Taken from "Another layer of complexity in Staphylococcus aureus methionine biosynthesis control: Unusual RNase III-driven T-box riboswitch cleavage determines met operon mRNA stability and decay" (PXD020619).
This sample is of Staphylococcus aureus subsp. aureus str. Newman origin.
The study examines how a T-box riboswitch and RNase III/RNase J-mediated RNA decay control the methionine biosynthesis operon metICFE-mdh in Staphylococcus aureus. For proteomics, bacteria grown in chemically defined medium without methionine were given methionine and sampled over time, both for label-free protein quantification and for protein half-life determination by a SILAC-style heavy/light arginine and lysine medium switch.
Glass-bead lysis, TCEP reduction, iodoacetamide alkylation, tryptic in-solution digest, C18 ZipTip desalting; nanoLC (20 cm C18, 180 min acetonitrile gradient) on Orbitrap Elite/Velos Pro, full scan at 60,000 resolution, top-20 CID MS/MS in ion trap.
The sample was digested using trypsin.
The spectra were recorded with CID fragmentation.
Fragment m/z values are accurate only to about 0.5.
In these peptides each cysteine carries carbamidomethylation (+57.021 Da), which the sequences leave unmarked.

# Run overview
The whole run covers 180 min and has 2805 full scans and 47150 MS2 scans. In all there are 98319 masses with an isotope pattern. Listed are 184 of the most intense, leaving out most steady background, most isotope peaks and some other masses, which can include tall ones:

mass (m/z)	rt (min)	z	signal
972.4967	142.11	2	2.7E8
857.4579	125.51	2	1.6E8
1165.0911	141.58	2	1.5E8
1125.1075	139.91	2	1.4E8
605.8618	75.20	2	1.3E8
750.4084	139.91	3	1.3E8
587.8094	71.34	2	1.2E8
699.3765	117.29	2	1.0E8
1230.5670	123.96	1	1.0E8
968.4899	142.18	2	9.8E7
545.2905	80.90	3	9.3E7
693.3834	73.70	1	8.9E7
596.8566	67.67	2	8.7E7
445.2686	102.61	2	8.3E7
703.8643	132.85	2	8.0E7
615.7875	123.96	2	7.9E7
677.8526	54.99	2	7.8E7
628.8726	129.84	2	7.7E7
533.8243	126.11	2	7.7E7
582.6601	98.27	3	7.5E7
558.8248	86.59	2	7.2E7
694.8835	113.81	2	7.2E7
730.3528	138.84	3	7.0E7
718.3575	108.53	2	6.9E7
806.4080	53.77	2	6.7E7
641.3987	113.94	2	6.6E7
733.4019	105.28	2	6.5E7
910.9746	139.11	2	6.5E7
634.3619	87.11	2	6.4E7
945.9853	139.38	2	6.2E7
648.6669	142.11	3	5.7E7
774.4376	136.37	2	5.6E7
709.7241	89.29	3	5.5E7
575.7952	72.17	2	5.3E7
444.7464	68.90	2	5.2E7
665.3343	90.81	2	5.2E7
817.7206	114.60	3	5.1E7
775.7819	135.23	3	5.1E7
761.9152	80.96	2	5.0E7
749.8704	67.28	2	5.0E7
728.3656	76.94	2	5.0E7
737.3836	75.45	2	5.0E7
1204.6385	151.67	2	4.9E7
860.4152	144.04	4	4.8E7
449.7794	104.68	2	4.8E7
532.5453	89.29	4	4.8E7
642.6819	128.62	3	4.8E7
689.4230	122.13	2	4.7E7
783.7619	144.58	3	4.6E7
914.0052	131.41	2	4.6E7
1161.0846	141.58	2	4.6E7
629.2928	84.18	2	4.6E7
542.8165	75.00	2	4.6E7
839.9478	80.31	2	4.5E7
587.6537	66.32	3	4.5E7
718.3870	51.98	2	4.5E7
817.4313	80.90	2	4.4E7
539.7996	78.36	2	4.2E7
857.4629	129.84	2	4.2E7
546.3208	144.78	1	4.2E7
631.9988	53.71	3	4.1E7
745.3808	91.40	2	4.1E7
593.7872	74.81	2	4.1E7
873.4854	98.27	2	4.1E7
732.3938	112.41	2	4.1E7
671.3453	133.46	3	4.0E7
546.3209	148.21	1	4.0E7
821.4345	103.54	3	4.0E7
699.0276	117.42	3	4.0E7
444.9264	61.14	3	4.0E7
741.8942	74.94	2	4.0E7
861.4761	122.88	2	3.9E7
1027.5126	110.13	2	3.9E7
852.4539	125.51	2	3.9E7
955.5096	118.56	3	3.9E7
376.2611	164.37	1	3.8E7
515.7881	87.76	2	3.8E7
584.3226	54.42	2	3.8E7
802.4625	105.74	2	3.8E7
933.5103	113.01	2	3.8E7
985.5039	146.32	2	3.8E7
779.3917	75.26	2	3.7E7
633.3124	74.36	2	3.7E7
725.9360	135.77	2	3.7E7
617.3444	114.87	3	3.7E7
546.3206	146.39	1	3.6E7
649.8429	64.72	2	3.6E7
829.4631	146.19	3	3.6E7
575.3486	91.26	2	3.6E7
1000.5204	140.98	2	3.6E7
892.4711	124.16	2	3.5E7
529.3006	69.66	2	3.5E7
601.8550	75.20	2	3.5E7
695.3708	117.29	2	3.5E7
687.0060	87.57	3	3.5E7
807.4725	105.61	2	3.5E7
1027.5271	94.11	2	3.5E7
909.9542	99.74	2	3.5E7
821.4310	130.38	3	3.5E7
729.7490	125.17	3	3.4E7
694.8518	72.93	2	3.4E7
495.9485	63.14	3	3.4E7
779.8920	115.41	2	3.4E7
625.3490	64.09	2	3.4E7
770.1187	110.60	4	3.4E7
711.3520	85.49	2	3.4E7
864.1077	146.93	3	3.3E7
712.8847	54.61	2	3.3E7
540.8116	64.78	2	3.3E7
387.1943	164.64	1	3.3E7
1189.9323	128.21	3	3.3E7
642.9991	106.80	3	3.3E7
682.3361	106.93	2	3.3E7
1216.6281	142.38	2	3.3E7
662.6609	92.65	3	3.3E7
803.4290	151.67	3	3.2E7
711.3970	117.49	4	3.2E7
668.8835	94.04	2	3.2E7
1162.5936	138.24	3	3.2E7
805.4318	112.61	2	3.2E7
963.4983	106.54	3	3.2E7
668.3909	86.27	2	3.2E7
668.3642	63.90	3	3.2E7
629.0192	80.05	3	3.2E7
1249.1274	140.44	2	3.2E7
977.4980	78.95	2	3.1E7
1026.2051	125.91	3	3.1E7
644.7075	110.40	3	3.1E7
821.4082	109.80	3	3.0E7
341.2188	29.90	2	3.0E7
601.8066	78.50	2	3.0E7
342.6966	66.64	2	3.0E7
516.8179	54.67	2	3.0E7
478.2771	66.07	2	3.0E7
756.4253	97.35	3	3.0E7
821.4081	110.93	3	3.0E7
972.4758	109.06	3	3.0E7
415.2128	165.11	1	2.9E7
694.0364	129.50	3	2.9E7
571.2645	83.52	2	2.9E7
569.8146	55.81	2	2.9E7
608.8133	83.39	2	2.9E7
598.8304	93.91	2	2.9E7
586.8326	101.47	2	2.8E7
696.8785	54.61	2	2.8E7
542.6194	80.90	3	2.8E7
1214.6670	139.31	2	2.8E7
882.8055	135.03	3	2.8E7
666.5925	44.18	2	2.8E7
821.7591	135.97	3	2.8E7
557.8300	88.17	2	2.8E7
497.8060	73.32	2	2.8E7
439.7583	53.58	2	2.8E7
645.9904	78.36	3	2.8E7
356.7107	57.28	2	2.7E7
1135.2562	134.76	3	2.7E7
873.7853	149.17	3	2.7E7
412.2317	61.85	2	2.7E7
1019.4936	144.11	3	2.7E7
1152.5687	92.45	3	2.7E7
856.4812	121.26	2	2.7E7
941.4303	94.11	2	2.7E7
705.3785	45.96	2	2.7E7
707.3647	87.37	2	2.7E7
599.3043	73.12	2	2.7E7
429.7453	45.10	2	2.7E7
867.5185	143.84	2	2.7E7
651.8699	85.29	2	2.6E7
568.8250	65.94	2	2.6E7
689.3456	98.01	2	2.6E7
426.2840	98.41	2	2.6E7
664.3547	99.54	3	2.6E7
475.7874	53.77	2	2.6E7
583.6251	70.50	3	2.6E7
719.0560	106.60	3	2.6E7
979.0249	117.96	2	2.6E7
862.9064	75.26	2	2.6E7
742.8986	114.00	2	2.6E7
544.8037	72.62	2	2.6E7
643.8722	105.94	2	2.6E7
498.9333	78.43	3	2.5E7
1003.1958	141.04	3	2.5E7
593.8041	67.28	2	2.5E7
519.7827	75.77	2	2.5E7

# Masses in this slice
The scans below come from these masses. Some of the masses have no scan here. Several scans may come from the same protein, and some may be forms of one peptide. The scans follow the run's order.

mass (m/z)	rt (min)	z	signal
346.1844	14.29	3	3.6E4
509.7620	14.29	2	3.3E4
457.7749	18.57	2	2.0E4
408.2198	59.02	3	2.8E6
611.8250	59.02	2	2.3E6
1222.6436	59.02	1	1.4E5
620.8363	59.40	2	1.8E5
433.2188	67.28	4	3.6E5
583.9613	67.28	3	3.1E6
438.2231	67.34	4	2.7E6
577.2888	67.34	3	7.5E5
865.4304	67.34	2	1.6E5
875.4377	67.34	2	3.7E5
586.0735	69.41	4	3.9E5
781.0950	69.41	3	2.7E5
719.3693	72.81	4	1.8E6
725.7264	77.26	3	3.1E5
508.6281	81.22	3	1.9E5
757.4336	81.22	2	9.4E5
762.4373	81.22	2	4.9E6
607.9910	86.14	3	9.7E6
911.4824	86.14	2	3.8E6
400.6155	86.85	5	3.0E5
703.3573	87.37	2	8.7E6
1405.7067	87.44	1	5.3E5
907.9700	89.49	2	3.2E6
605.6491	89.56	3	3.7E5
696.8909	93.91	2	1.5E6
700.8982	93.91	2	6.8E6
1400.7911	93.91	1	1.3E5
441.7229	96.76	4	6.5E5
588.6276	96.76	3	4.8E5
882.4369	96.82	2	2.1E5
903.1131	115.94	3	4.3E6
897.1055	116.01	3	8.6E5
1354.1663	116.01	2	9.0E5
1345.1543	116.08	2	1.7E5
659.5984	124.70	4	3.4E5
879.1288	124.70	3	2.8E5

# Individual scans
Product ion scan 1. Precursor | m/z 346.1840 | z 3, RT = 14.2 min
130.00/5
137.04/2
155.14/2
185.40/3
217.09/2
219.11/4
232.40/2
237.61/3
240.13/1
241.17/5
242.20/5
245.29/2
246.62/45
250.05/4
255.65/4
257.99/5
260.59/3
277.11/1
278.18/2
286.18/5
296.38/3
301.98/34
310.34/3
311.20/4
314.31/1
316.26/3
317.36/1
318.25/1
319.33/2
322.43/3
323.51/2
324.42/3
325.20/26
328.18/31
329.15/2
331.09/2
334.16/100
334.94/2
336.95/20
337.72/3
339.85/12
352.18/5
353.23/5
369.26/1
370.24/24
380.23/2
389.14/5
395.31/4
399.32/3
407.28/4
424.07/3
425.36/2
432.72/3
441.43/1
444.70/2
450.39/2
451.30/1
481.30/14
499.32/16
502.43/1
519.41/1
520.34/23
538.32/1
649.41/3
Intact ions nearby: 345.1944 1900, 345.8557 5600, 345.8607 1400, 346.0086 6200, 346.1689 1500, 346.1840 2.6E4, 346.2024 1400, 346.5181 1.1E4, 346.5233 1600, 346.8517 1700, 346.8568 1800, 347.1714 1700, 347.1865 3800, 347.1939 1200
Assigned peaks:
242.20 y2
370.24 y3
499.32 y4
334.16 b5++
481.30 y4-H2O
520.34 b4-H2O
325.20 b5-H2O++
Possible peptides:
  ER(+10)EIEQSK(+8) (confident)

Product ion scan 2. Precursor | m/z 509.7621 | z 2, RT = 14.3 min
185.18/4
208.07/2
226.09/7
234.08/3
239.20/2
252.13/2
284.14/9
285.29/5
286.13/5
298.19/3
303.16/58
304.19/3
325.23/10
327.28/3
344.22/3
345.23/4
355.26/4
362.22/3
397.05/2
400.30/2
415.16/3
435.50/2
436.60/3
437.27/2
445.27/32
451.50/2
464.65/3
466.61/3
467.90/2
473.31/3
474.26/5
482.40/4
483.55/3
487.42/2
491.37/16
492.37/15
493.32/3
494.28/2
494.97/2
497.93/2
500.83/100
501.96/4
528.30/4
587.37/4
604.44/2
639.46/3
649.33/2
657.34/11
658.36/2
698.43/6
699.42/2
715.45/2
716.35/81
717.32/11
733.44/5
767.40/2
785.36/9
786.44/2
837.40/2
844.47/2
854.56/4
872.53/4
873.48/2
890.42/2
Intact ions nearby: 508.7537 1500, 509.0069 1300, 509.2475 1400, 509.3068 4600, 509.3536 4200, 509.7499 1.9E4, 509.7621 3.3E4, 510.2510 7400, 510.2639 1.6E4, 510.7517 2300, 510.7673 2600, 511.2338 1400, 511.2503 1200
Assigned peaks:
234.08 y2
362.22 y3
491.37 y4
303.16 y5++
733.44 y6
445.27 y7++
286.13 b2
415.16 b3
528.30 b4
657.34 b5
785.36 b6
344.22 y3-H2O
345.23 y3-NH3
473.31 y4-H2O
474.26 y4-NH3
587.37 y5-NH3
715.45 y6-H2O
716.35 y6-NH3
767.40 b6-H2O
844.47 a7
500.83 precursor-H2O++
658.36 b5 isotope
717.32 y6-NH3 isotope
786.44 b6 isotope
Possible peptides:
  EREIEQSK (confident)

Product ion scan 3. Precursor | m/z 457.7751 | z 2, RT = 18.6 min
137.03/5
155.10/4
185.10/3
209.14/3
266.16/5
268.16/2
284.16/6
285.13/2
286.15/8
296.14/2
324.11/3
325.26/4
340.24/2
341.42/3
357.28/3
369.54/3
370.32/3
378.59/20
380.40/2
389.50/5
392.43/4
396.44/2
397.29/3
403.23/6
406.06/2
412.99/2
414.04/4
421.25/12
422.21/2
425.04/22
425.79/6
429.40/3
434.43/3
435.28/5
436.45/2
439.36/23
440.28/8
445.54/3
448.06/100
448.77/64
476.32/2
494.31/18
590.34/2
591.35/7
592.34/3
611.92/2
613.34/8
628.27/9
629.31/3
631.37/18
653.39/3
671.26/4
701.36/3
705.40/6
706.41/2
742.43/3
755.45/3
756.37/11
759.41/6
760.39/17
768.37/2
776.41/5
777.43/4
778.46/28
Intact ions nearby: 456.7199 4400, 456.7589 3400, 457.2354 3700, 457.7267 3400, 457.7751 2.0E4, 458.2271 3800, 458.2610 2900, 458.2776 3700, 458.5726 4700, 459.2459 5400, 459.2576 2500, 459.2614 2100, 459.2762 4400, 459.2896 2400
Assigned peaks:
155.10 y1
397.29 y3
494.31 y4
778.46 y6
421.25 b3
760.39 b6
476.32 y4-H2O
403.23 b3-H2O
742.43 b6-H2O
631.37 y5 or b5
448.77 precursor-H2O++
422.21 b3 isotope
Possible peptides:
  K(+8)FHPLEK(+8) (confident)

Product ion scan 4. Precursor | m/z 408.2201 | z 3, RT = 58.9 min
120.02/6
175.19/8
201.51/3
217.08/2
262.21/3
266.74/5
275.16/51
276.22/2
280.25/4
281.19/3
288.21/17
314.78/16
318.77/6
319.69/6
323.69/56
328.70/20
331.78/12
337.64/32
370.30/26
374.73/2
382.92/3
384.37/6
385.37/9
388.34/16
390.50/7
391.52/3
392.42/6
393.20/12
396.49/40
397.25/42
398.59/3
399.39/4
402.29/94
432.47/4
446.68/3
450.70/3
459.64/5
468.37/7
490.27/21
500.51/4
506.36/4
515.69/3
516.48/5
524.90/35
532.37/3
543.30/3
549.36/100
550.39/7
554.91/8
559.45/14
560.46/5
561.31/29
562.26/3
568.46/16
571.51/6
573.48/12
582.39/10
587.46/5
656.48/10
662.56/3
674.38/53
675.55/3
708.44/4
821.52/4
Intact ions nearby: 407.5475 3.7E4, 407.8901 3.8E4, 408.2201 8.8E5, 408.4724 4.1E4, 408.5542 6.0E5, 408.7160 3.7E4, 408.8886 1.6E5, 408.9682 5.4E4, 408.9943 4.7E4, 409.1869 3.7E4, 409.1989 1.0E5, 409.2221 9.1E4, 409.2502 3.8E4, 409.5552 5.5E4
Assigned peaks:
175.19 y1
288.21 y2
402.29 y3
549.36 y4
662.56 y5
331.78 y5++
396.49 y6++
568.46 y9++
561.31 b5
674.38 b6
337.64 b6++
821.52 b7
468.37 b8++
532.37 y4-NH3
559.45 y9-H2O++
543.30 b5-H2O
328.70 b6-H2O++
275.16 a3
524.90 y8++ or b9++
120.02 imm(F)
550.39 y4 isotope
562.26 b5 isotope
675.55 b6 isotope
Possible peptides:
  SSKEELFNLR (confident)

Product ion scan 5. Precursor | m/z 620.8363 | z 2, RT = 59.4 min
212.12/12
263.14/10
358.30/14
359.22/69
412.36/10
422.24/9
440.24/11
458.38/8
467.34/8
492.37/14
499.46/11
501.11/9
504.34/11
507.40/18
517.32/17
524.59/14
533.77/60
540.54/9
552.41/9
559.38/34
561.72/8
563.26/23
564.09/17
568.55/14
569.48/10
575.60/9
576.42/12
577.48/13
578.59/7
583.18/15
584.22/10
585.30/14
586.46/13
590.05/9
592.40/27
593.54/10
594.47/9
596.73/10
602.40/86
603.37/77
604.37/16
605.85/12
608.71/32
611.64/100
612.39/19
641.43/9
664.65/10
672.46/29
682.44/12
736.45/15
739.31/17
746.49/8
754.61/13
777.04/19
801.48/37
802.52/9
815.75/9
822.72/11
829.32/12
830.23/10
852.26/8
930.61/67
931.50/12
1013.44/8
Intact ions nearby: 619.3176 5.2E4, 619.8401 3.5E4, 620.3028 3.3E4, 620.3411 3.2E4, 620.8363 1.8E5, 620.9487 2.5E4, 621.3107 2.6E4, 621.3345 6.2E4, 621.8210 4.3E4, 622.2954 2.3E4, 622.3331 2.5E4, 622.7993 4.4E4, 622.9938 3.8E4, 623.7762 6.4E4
Assigned peaks:
412.36 y3
559.38 y4
672.46 y5
801.48 y6
930.61 y7
533.77 y8++
577.48 y9++
440.24 b4
682.44 b6
829.32 b7
422.24 b4-H2O
611.64 precursor-H2O++
802.52 y6 isotope
931.50 y7 isotope
Possible peptides:
  SSK(+8)EELFNLR(+10) (confident)

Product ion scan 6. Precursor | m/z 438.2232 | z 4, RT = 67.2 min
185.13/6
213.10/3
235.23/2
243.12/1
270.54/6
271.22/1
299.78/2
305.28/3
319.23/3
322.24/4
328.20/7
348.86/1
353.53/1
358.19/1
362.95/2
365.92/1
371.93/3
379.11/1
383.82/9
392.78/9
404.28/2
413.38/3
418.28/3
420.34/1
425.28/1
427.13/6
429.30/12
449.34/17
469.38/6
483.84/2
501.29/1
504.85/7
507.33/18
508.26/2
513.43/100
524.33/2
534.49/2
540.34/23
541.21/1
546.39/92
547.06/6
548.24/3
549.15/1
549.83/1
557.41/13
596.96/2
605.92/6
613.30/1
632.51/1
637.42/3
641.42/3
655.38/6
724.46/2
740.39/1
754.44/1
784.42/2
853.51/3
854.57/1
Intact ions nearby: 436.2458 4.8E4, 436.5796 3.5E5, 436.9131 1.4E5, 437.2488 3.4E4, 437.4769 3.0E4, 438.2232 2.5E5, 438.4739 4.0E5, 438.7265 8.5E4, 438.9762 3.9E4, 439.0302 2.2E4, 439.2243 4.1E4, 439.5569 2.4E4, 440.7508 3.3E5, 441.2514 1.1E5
Assigned peaks:
322.24 y2
469.38 y3
540.34 y4
655.38 y5
328.20 y5++
392.78 y6++
449.34 y7++
557.41 y9++
513.43 y12+++
546.39 y13+++
213.10 b2
637.42 b5
362.95 b6++
853.51 b7
483.84 b8++
605.92 b10++
641.42 b11++
305.28 y2-NH3
507.33 y12-H2O+++
418.28 b7-H2O++
541.21 y4 isotope
854.57 b7 isotope
Possible peptides:
  IVR(+10)EESELEDAFHR(+10) (confident)

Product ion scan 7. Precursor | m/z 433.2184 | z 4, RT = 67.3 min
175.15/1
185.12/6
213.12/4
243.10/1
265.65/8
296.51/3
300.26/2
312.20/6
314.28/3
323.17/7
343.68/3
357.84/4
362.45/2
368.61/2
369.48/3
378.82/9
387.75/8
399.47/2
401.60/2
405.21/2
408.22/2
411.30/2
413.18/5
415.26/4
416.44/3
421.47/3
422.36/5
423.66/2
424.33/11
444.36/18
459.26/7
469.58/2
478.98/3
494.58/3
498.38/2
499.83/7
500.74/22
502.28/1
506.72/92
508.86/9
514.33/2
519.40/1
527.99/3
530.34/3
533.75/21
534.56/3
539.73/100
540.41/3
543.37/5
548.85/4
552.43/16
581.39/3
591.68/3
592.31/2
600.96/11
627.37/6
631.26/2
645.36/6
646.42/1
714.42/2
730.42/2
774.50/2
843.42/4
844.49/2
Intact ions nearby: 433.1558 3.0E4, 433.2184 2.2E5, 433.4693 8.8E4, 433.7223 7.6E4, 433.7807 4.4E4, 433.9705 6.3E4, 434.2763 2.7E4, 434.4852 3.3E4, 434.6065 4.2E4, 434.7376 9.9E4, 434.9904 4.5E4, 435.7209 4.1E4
Against scan 6, the neutral mass is about 20.02 Da lighter. The peaks in common include that scan's b2. Shifted by that mass, divided by the ion's charge: scan 6's y12+++ to 506.72, y13+++ to 539.73.
Assigned peaks:
312.20 y2
459.26 y3
530.34 y4
265.65 y4++
645.36 y5
323.17 y5++
774.50 y6
444.36 y7++
508.86 y8++
552.43 y9++
506.72 y12+++
539.73 y13+++
213.12 b2
714.42 b6
843.42 b7
422.36 b7++
600.96 b10++
646.42 y5 isotope
844.49 b7 isotope
Possible peptides:
  IVREESELEDAFHR (confident)

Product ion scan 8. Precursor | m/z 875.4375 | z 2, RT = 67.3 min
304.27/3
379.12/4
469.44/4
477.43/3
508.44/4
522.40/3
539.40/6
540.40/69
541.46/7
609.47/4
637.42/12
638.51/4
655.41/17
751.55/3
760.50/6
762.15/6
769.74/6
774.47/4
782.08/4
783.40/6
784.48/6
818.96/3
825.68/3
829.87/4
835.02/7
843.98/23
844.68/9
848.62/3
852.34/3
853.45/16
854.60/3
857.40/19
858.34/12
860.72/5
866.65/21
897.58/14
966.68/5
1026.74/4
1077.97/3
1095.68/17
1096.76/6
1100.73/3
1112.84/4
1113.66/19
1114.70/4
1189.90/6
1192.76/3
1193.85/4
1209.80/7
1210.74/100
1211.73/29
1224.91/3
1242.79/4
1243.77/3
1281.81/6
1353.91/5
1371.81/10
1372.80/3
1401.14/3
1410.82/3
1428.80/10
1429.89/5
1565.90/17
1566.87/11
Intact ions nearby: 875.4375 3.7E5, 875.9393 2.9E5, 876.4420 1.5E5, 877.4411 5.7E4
Same neutral mass as scan 6, in a different charge state and at about the same time. Recurring here: that scan's b5, b7, y3, y4 and y5.
Assigned peaks:
469.44 y3
540.40 y4
655.41 y5
784.48 y6
897.58 y7
1026.74 y8
1113.66 y9
1242.79 y10
1371.81 y11
818.96 y13++
508.44 b4
637.42 b5
853.45 b7
966.68 b8
1095.68 b9
1210.74 b10
1281.81 b11
1428.80 b12
1565.90 b13
304.27 y2-H2O
522.40 y4-H2O
1192.76 b10-H2O
1410.82 b12-H2O
609.47 a5
866.65 precursor-H2O++
541.46 y4 isotope
638.51 b5 isotope
854.60 b7 isotope
1096.76 b9 isotope
1114.70 y9 isotope
1211.73 b10 isotope
1243.77 y10 isotope
1372.80 y11 isotope
1429.89 b12 isotope
1566.87 b13 isotope
Possible peptides:
  IVR(+10)EESELEDAFHR(+10) (confident)

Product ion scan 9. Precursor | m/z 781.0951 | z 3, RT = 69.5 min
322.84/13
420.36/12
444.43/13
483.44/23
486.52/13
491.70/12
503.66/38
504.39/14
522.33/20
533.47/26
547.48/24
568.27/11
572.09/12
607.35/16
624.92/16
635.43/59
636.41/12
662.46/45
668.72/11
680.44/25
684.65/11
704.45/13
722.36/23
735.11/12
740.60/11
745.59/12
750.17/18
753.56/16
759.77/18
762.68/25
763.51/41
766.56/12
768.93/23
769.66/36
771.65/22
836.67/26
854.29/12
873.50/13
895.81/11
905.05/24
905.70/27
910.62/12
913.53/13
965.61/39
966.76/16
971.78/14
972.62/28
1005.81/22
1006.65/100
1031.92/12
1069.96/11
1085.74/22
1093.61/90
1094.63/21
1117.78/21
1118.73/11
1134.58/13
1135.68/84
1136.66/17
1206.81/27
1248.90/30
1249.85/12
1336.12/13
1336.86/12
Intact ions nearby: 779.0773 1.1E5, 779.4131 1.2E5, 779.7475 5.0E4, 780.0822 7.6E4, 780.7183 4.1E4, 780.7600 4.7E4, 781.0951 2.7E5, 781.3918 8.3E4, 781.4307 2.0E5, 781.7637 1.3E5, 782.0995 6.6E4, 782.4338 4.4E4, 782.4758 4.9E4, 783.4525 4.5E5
Assigned peaks:
420.36 y3
533.47 y4
662.46 y5
905.70 y7
1006.65 y8
1135.68 y9
568.27 y9++
1248.90 y10
624.92 y10++
753.56 y12++
854.29 y14++
910.62 y15++
1031.92 y17++
522.33 b4
635.43 b5
722.36 b6
836.67 b7
965.61 b8
483.44 b8++
1093.61 b9
547.48 b9++
1206.81 b10
668.72 b11++
905.05 b15++
704.45 b6-H2O
636.41 b5 isotope
966.76 b8 isotope
1094.63 b9 isotope
1136.66 y9 isotope
1249.85 y10 isotope
Possible peptides:
  IR(+10)EIISNEQIETQDELVK(+8)R(+10) (confident)

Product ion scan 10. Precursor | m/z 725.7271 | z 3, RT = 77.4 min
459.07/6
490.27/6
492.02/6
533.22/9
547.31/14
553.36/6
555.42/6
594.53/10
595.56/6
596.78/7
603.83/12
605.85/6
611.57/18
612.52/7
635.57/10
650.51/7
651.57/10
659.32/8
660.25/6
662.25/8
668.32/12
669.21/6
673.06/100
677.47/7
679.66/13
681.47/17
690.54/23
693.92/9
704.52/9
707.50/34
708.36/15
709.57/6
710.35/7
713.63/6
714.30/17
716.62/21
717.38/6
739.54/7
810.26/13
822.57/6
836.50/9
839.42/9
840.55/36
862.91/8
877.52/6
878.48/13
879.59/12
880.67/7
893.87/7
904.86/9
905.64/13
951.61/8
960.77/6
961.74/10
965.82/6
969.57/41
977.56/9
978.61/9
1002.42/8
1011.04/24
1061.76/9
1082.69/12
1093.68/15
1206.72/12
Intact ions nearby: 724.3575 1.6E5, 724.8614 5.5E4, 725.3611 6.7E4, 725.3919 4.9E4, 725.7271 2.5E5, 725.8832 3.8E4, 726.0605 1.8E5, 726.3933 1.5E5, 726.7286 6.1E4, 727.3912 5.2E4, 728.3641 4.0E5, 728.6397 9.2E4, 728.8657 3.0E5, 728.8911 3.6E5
Against scan 9, the neutral mass is about 166.10 Da lighter. Recurring here: that scan's b5, b7, b9, b9++, b10 and b11++. Shifted by that mass: that scan's y7 to 739.54 (y6 here), y8 to 840.55 (y7 here), y9 to 969.57 (y8 here), y10 to 1082.69 (y9 here).
Assigned peaks:
611.57 y5
739.54 y6
840.55 y7
969.57 y8
1082.69 y9
605.85 y10++
635.57 b5
836.50 b7
1093.68 b9
547.31 b9++
1206.72 b10
603.83 b10++
668.32 b11++
961.74 b16++
1011.04 b17++
822.57 y7-H2O
951.61 y8-H2O
704.52 b6-H2O
612.52 y5 isotope
Possible peptides:
  IR(+10)EIISNEQIETQDELVK(+8) (confident)

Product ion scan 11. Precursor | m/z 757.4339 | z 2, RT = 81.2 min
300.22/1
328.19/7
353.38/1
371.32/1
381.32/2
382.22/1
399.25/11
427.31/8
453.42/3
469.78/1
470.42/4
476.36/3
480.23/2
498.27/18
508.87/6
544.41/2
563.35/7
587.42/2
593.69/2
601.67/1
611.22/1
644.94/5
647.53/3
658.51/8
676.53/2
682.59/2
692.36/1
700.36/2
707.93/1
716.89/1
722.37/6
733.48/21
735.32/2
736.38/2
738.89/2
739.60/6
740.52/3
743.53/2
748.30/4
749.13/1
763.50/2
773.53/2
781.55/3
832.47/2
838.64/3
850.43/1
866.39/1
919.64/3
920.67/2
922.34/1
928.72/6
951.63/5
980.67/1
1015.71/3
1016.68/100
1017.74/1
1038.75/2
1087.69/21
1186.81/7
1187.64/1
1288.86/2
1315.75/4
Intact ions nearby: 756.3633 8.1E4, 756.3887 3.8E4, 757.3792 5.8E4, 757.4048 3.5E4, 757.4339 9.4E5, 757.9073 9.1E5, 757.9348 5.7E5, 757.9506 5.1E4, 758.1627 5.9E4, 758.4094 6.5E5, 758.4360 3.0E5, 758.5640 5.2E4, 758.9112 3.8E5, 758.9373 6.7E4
Assigned peaks:
476.36 y4
563.35 y5
676.53 y6
733.48 y7
832.47 y8
919.64 y9
1016.68 y10
508.87 y10++
1087.69 y11
544.41 y11++
1186.81 y12
1315.75 y13
328.19 b3
427.31 b4
498.27 b5
781.55 b8
838.64 b9
951.63 b10
480.23 b5-H2O
399.25 a4
470.42 a5
920.67 y9 isotope
1017.74 y10 isotope
1187.64 y12 isotope
Possible peptides:
  VVEVAPSVGLSSTLR (confident)

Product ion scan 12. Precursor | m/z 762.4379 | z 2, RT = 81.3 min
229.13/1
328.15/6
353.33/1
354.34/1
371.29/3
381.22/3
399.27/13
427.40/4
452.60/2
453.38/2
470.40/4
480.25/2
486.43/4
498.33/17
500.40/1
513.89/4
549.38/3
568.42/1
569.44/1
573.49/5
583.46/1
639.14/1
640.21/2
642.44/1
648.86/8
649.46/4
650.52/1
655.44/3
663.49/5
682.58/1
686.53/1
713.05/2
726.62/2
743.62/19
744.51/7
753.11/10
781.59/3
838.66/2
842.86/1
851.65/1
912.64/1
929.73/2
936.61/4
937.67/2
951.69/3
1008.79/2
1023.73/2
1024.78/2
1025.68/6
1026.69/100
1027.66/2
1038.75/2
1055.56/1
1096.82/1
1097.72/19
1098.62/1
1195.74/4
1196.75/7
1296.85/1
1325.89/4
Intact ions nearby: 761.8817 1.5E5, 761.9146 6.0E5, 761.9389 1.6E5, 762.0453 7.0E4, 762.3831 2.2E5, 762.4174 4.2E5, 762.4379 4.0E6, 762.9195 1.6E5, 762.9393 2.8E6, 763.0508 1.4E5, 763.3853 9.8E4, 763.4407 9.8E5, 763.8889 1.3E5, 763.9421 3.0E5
Relative to scan 11, the neutral mass is about 10.01 Da heavier. Recurring here: that scan's b4, b5, b8 and b10. Shifted by that mass: that scan's y4 to 486.43, y5 to 573.49, y6 to 686.53, y7 to 743.62, y10 to 1026.69.
Assigned peaks:
399.27 y3
486.43 y4
573.49 y5
686.53 y6
743.62 y7
1026.69 y10
513.89 y10++
1097.72 y11
549.38 y11++
1196.75 y12
1325.89 y13
663.49 y13++
427.40 b4
498.33 b5
781.59 b8
951.69 b10
726.62 y7-NH3
470.40 a5
753.11 precursor-H2O++
744.51 y7 isotope
1027.66 y10 isotope
1098.62 y11 isotope
Possible peptides:
  VVEVAPSVGLSSTLR(+10) (fairly confident)
  VVEVAPSVGLSPTLR (doubtful)

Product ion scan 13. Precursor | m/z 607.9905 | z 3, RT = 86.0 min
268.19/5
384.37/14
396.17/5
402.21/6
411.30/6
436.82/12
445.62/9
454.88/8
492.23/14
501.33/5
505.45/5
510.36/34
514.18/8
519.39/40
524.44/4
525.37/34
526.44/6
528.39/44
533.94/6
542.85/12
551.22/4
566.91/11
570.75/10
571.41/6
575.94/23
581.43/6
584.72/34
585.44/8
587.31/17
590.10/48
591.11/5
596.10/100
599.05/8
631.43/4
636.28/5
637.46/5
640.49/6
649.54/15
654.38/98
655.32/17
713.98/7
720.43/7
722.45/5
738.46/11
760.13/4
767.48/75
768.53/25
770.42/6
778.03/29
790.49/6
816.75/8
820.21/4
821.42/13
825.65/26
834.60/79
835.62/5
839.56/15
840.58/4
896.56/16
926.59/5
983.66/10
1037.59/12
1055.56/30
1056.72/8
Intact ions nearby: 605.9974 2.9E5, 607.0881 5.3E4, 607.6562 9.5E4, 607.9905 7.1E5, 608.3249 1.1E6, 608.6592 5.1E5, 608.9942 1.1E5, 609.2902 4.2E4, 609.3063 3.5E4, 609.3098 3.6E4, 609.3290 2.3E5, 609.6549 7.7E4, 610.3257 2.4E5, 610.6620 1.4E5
Assigned peaks:
268.19 y2
396.17 y3
525.37 y4
654.38 y5
767.48 y6
384.37 y6++
896.56 y7
983.66 y8
492.23 y8++
542.85 y9++
790.49 y13++
524.44 b4
738.46 b6
839.56 b7
926.59 b8
1055.56 b9
528.39 b9++
584.72 b10++
649.54 b11++
713.98 b12++
778.03 b13++
834.60 b14++
720.43 b6-H2O
411.30 b7-H2O++
454.88 b8-H2O++
1037.59 b9-H2O
519.39 b9-H2O++
575.94 b10-H2O++
825.65 b14-H2O++
526.44 y4 isotope
655.32 y5 isotope
768.53 y6 isotope
840.58 b7 isotope
1056.72 b9 isotope
Possible peptides:
  EIR(+10)DLTTSEIEEQIK(+8) (confident)

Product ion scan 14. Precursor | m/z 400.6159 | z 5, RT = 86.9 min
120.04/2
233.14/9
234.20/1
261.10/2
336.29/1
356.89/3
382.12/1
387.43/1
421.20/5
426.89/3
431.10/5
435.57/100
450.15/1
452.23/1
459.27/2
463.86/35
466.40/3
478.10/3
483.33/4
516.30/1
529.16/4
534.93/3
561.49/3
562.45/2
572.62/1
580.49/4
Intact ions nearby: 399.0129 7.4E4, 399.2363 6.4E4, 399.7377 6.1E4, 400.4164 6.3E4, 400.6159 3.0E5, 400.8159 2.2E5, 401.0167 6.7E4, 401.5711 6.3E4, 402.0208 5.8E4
Assigned peaks:
478.10 y8++
534.93 y9++
483.33 y12+++
529.16 y13+++
561.49 y14+++
466.40 b8++
233.14 a2
Possible peptides:
  FIGPHLEHLDMFGDK(+8)VK(+8) (confident)

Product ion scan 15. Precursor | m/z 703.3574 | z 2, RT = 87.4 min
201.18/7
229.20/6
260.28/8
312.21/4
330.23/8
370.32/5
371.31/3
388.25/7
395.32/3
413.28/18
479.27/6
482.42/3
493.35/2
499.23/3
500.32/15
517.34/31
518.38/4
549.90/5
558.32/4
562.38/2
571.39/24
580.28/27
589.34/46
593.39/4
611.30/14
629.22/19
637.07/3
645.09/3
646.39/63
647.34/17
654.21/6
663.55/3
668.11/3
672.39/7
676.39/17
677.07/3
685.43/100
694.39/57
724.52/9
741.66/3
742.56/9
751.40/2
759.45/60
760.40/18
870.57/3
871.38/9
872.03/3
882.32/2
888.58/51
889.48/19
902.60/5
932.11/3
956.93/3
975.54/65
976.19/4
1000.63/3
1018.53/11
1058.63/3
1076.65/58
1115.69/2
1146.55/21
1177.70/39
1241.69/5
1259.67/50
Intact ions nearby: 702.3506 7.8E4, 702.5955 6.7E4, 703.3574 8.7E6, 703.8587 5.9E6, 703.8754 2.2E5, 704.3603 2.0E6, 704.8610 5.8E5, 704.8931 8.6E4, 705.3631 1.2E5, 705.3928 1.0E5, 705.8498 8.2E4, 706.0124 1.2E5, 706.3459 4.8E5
Assigned peaks:
260.28 y2
388.25 y3
517.34 y4
646.39 y5
759.45 y6
888.58 y7
975.54 y8
1076.65 y9
1177.70 y10
589.34 y10++
229.20 b2
330.23 b3
647.34 b6
889.48 b8
1018.53 b9
1146.55 b10
1259.67 b11
370.32 y3-H2O
870.57 y7-H2O
1058.63 y9-H2O
580.28 y10-H2O++
312.21 b3-H2O
413.28 b4-H2O
871.38 b8-H2O
1000.63 b9-H2O
1241.69 b11-H2O
201.18 a2
500.32 b5-H2O or y4-NH3
629.22 b6-H2O or y5-NH3
742.56 b7-H2O or y6-NH3
694.39 precursor-H2O++
Possible peptides:
  DLTTSEIEEQIK (confident)

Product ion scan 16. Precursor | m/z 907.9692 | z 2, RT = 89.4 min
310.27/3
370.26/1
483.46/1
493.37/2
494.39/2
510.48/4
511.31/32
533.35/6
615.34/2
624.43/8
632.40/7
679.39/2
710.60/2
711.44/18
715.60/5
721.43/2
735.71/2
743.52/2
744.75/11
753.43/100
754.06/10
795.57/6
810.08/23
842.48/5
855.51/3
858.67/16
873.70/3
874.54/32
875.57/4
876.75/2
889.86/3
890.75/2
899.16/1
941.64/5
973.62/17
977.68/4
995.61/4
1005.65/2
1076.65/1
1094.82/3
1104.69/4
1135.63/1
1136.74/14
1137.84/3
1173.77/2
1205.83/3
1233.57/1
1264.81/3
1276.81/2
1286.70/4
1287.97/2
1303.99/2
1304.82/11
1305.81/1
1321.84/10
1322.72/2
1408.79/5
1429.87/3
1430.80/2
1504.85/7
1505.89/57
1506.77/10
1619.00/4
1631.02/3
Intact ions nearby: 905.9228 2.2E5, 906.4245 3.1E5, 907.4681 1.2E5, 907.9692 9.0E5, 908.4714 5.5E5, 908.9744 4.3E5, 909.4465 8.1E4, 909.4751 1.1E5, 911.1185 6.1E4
Assigned peaks:
511.31 y4
624.43 y5
711.44 y6
874.54 y7
973.62 y8
1136.74 y9
1264.81 y10
1321.84 y11
1408.79 y12
1505.89 y13
753.43 y13++
1619.00 y14
810.08 y14++
858.67 y15++
310.27 b3
494.39 b5
842.48 b8
941.64 b9
1104.69 b10
1304.82 b12
1631.02 b15
744.75 y13-H2O++
533.35 b6-H2O
1286.70 b12-H2O
875.57 y7 isotope
1137.84 y9 isotope
1305.81 b12 isotope
1322.72 y11 isotope
1506.77 y13 isotope
Possible peptides:
  VPIPSGQYVYSLPNDR(+10) (confident)

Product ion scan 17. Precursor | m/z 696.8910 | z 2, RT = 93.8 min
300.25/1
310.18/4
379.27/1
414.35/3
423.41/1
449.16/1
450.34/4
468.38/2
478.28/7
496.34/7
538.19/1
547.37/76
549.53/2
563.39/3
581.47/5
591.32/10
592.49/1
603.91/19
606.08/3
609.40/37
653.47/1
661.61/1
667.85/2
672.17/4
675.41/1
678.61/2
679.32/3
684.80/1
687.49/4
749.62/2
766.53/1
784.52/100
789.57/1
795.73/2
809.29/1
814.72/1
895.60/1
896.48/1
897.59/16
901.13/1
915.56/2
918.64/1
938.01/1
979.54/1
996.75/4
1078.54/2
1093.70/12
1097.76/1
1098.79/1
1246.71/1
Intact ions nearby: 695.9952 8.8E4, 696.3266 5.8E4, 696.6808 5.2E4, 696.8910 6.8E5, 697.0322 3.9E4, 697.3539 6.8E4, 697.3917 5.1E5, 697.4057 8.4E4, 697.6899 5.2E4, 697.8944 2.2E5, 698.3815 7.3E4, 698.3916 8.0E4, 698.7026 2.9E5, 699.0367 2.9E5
Assigned peaks:
414.35 y4
687.49 y7
784.52 y8
897.59 y9
996.75 y10
1093.70 y11
547.37 y11++
603.91 y12++
496.34 b5
609.40 b6
478.28 b5-H2O
591.32 b6-H2O
581.47 a6
592.49 b6-H2O isotope
Possible peptides:
  ADLPVIPGTDGPIK (confident)

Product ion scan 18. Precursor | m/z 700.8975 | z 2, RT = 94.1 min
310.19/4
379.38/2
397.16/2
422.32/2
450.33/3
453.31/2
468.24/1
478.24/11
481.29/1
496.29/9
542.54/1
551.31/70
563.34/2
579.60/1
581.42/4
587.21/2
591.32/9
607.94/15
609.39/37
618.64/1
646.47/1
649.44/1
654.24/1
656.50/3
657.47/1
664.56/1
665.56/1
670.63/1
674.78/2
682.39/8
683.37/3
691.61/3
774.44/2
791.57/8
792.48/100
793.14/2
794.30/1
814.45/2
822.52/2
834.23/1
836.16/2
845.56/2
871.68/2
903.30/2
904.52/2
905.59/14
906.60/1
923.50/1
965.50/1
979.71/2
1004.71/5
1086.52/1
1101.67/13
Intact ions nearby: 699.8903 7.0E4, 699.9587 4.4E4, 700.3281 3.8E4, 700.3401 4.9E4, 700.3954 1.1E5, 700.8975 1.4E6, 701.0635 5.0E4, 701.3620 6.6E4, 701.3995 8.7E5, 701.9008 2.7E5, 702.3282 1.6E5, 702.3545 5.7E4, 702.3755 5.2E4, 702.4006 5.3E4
Relative to scan 17, this peptide measures about 8.01 Da heavier. Shared peaks include that scan's b5 and b6. Shifted by that mass: scan 17's y4 to 422.32, y8 to 792.48, y9 to 905.59, y10 to 1004.71, y11 to 1101.67.
Assigned peaks:
422.32 y4
792.48 y8
905.59 y9
1004.71 y10
1101.67 y11
551.31 y11++
607.94 y12++
496.29 b5
609.39 b6
774.44 y8-H2O
656.50 y13-H2O++
478.24 b5-H2O
591.32 b6-H2O
581.42 a6
906.60 y9 isotope
Possible peptides:
  ADLPVIPGTDGPIK(+8) (confident)

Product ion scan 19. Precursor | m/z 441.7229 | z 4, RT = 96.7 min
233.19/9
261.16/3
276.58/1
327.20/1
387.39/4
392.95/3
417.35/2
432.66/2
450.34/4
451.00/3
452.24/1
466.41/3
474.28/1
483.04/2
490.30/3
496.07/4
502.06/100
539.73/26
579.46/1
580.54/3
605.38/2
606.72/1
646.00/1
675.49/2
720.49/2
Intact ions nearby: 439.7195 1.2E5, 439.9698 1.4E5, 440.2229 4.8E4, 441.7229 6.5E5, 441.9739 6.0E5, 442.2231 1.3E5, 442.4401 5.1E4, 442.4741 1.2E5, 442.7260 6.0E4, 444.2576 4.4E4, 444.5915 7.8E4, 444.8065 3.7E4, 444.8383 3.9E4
Assigned peaks:
675.49 y11++
502.06 y13+++
539.73 y14+++
261.16 b2
466.41 b8++
580.54 b10++
233.19 a2
Possible peptides:
  FIGPHLEHLDMFGDK(+8) (confident)

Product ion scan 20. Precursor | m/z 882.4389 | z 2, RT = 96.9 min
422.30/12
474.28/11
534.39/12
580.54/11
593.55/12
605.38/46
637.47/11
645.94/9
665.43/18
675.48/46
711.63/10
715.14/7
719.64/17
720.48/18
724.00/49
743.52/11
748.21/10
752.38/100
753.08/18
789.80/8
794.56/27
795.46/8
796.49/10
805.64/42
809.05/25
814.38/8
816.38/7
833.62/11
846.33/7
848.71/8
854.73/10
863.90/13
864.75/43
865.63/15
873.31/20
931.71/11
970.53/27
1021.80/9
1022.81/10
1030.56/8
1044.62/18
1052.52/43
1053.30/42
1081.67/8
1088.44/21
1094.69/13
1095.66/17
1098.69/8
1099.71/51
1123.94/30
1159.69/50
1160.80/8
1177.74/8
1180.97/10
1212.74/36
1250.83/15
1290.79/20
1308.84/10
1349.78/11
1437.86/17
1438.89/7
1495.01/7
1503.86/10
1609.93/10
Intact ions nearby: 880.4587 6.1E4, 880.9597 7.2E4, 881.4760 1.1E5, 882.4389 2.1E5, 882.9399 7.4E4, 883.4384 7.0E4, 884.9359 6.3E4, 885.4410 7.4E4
Assigned peaks:
474.28 y4
605.38 y5
720.48 y6
833.62 y7
970.53 y8
1099.71 y9
1212.74 y10
1349.78 y11
675.48 y11++
724.00 y12++
1503.86 y13
752.38 y13++
809.05 y14++
665.43 b6
794.56 b7
931.71 b8
1044.62 b9
1159.69 b10
580.54 b10++
1290.79 b11
645.94 b11++
1437.86 b12
719.64 b12++
1495.01 b13
748.21 b13++
1609.93 b14
805.64 b14++
816.38 y7-NH3
1081.67 y9-H2O
715.14 y12-H2O++
743.52 y13-H2O++
534.39 b5-H2O
637.47 a6
795.46 b7 isotope
1160.80 b10 isotope
1438.89 b12 isotope
Possible peptides:
  FIGPHLEHLDMFGDK(+8) (confident)

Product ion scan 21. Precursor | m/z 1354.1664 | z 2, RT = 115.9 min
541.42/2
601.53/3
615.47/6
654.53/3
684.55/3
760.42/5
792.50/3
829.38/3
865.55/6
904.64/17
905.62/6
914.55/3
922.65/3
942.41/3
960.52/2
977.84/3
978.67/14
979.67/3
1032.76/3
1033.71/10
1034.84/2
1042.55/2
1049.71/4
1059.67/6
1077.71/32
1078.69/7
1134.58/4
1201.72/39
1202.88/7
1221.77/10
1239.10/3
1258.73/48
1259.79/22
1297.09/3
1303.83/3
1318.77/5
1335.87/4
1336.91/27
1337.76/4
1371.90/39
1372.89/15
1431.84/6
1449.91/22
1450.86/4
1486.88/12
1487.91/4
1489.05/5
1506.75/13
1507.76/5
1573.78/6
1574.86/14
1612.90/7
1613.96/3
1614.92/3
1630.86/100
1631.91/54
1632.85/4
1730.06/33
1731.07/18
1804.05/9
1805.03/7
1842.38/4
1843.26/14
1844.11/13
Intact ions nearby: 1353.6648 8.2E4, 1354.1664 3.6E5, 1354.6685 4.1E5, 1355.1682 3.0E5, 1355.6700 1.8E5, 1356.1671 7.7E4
Assigned peaks:
541.42 y4
654.53 y5
904.64 y7
1033.71 y8
1201.72 y10
1258.73 y11
1371.90 y12
1486.88 y13
1630.86 y15
1730.06 y16
1843.26 y17
615.47 b5
865.55 b7
978.67 b8
1077.71 b9
1221.77 b11
1336.91 b12
1449.91 b13
1506.75 b14
1804.05 b17
1612.90 y15-H2O
684.55 b6-H2O
960.52 b8-H2O
1059.67 b9-H2O
1318.77 b12-H2O
1431.84 b13-H2O
1049.71 a9
905.62 y7 isotope
979.67 b8 isotope
1034.84 y8 isotope
1078.69 b9 isotope
1202.88 y10 isotope
1259.79 y11 isotope
1337.76 b12 isotope
1372.89 y12 isotope
1450.86 b13 isotope
1487.91 y13 isotope
1507.76 b14 isotope
1631.91 y15 isotope
1731.07 y16 isotope
1805.03 b17 isotope
1844.11 y17 isotope
Possible peptides:
  YK(+8)ADESYLVGSDLGPAESYLNIER(+10) (confident)

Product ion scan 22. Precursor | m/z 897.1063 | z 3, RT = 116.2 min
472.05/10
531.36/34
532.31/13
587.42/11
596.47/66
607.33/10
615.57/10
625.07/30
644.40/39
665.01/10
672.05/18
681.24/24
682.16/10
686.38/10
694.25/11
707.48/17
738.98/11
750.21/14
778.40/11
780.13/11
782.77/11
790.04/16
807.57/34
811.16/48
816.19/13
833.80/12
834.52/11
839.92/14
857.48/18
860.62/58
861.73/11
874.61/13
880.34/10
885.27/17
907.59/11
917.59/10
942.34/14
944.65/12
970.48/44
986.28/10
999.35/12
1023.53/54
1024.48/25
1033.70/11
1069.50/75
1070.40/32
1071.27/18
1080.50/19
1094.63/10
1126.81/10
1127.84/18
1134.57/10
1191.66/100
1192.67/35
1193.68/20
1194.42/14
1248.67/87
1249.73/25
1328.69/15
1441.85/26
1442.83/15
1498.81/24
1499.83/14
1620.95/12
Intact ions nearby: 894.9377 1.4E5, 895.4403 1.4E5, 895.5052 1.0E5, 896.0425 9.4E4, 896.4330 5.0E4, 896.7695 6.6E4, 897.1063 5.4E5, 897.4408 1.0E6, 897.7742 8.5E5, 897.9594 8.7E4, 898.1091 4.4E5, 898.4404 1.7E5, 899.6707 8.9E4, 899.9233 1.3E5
Assigned peaks:
531.36 y4
644.40 y5
807.57 y6
1023.53 y8
1094.63 y9
1191.66 y10
596.47 y10++
1248.67 y11
625.07 y11++
738.98 y13++
782.77 y14++
1620.95 y15
811.16 y15++
860.62 y16++
607.33 b5
694.25 b6
857.48 b7
970.48 b8
1069.50 b9
1328.69 b12
665.01 b12++
1441.85 b13
1498.81 b14
750.21 b14++
532.31 y4 isotope
1024.48 y8 isotope
1070.40 b9 isotope
1192.67 y10 isotope
1249.73 y11 isotope
1442.83 b13 isotope
1499.83 b14 isotope
Possible peptides:
  YKADESYLVGSDLGPAESYLNIER (confident)

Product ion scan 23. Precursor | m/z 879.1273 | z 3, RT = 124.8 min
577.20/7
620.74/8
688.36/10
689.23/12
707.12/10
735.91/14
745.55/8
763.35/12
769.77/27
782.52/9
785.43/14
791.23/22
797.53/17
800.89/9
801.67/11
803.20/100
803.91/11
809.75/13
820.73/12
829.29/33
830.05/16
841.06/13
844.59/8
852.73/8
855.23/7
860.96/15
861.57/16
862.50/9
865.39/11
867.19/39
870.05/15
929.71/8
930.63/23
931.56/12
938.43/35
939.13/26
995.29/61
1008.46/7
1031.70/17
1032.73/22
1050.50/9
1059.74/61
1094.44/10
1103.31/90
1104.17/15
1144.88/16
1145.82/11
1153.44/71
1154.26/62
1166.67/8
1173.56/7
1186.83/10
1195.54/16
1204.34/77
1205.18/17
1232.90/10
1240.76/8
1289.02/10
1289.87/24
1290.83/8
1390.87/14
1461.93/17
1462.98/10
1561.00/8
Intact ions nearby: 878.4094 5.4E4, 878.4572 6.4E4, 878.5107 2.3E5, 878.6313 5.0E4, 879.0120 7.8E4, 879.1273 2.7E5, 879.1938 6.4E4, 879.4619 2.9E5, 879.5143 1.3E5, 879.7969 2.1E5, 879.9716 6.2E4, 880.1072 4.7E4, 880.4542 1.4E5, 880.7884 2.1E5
Assigned peaks:
930.63 y7
1240.76 y10
620.74 y10++
745.55 y12++
809.75 y13++
938.43 y15++
995.29 y16++
1059.74 y17++
1103.31 y18++
1204.34 y20++
803.20 y20+++
841.06 y21+++
785.43 b14++
844.59 b15-H2O++
689.23 y11++ or b12-H2O++
1153.44 y9 or y19++
931.56 y7 isotope
Possible peptides:
  DLTTSEIEEQIK(+8)SSK(+8)EELFNLR(+10) (confident)

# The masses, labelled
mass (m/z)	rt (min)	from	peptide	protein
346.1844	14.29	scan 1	ER(+10)EIEQSK(+8)	rpmC
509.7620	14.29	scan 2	EREIEQSK	rpmC
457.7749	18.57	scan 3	K(+8)FHPLEK(+8)	argR
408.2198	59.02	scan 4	SSKEELFNLR	rpmC
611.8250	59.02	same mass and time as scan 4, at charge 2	SSKEELFNLR	rpmC
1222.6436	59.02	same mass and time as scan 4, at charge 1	SSKEELFNLR	rpmC
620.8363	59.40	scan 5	SSK(+8)EELFNLR(+10)	rpmC
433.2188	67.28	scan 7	IVREESELEDAFHR	pycA
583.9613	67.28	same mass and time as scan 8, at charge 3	IVR(+10)EESELEDAFHR(+10)	pycA
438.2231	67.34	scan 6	IVR(+10)EESELEDAFHR(+10)	pycA
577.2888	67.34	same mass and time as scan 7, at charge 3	IVREESELEDAFHR	pycA
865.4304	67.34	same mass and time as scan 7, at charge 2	IVREESELEDAFHR	pycA
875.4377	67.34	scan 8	IVR(+10)EESELEDAFHR(+10)	pycA
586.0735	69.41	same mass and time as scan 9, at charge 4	IR(+10)EIISNEQIETQDELVK(+8)R(+10)	argR
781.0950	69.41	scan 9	IR(+10)EIISNEQIETQDELVK(+8)R(+10)	argR
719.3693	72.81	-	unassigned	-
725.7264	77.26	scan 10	IR(+10)EIISNEQIETQDELVK(+8)	argR
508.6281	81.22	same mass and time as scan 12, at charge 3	VVEVAPSVGLSSTLR(+10)	a variant or close relative of pycA
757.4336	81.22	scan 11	VVEVAPSVGLSSTLR	a variant or close relative of pycA
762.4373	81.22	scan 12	VVEVAPSVGLSSTLR(+10)	a variant or close relative of pycA
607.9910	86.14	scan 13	EIR(+10)DLTTSEIEEQIK(+8)	rpmC
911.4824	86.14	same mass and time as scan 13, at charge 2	EIR(+10)DLTTSEIEEQIK(+8)	rpmC
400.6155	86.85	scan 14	FIGPHLEHLDMFGDK(+8)VK(+8)	pycA
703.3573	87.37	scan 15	DLTTSEIEEQIK	rpmC
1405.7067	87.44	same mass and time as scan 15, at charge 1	DLTTSEIEEQIK	rpmC
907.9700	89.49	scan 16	VPIPSGQYVYSLPNDR(+10)	argR
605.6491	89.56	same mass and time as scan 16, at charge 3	VPIPSGQYVYSLPNDR(+10)	argR
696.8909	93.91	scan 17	ADLPVIPGTDGPIK	pycA
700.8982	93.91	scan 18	ADLPVIPGTDGPIK(+8)	pycA
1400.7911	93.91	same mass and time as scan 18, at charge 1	ADLPVIPGTDGPIK(+8)	pycA
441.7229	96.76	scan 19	FIGPHLEHLDMFGDK(+8)	pycA
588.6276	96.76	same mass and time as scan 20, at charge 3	FIGPHLEHLDMFGDK(+8)	pycA
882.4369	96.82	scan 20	FIGPHLEHLDMFGDK(+8)	pycA
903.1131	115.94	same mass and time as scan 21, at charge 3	YK(+8)ADESYLVGSDLGPAESYLNIER(+10)	pycA
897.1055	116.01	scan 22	YKADESYLVGSDLGPAESYLNIER	pycA
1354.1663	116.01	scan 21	YK(+8)ADESYLVGSDLGPAESYLNIER(+10)	pycA
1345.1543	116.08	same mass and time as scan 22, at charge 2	YKADESYLVGSDLGPAESYLNIER	pycA
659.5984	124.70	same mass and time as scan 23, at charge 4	DLTTSEIEEQIK(+8)SSK(+8)EELFNLR(+10)	rpmC
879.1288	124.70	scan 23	DLTTSEIEEQIK(+8)SSK(+8)EELFNLR(+10)	rpmC

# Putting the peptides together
- Scans 1, 2, 4, 5, 13, 15 and 23: 5 peptides of Large ribosomal subunit protein uL29 (rpmC, P66172). These scans cover residues 5-29 and 59-66 of its 69 residues.
- Scans 3, 9, 10 and 16: 4 peptides of Arginine repressor (argR, A6QH66). These scans cover residues 11-29 and 54-76 of its 150 residues.
- Scans 6, 7, 8, 11, 12, 14, 17, 18, 19, 20, 21 and 22: 6 peptides of Pyruvate carboxylase (pycA, A0A0H3JRU9) or of its close relatives.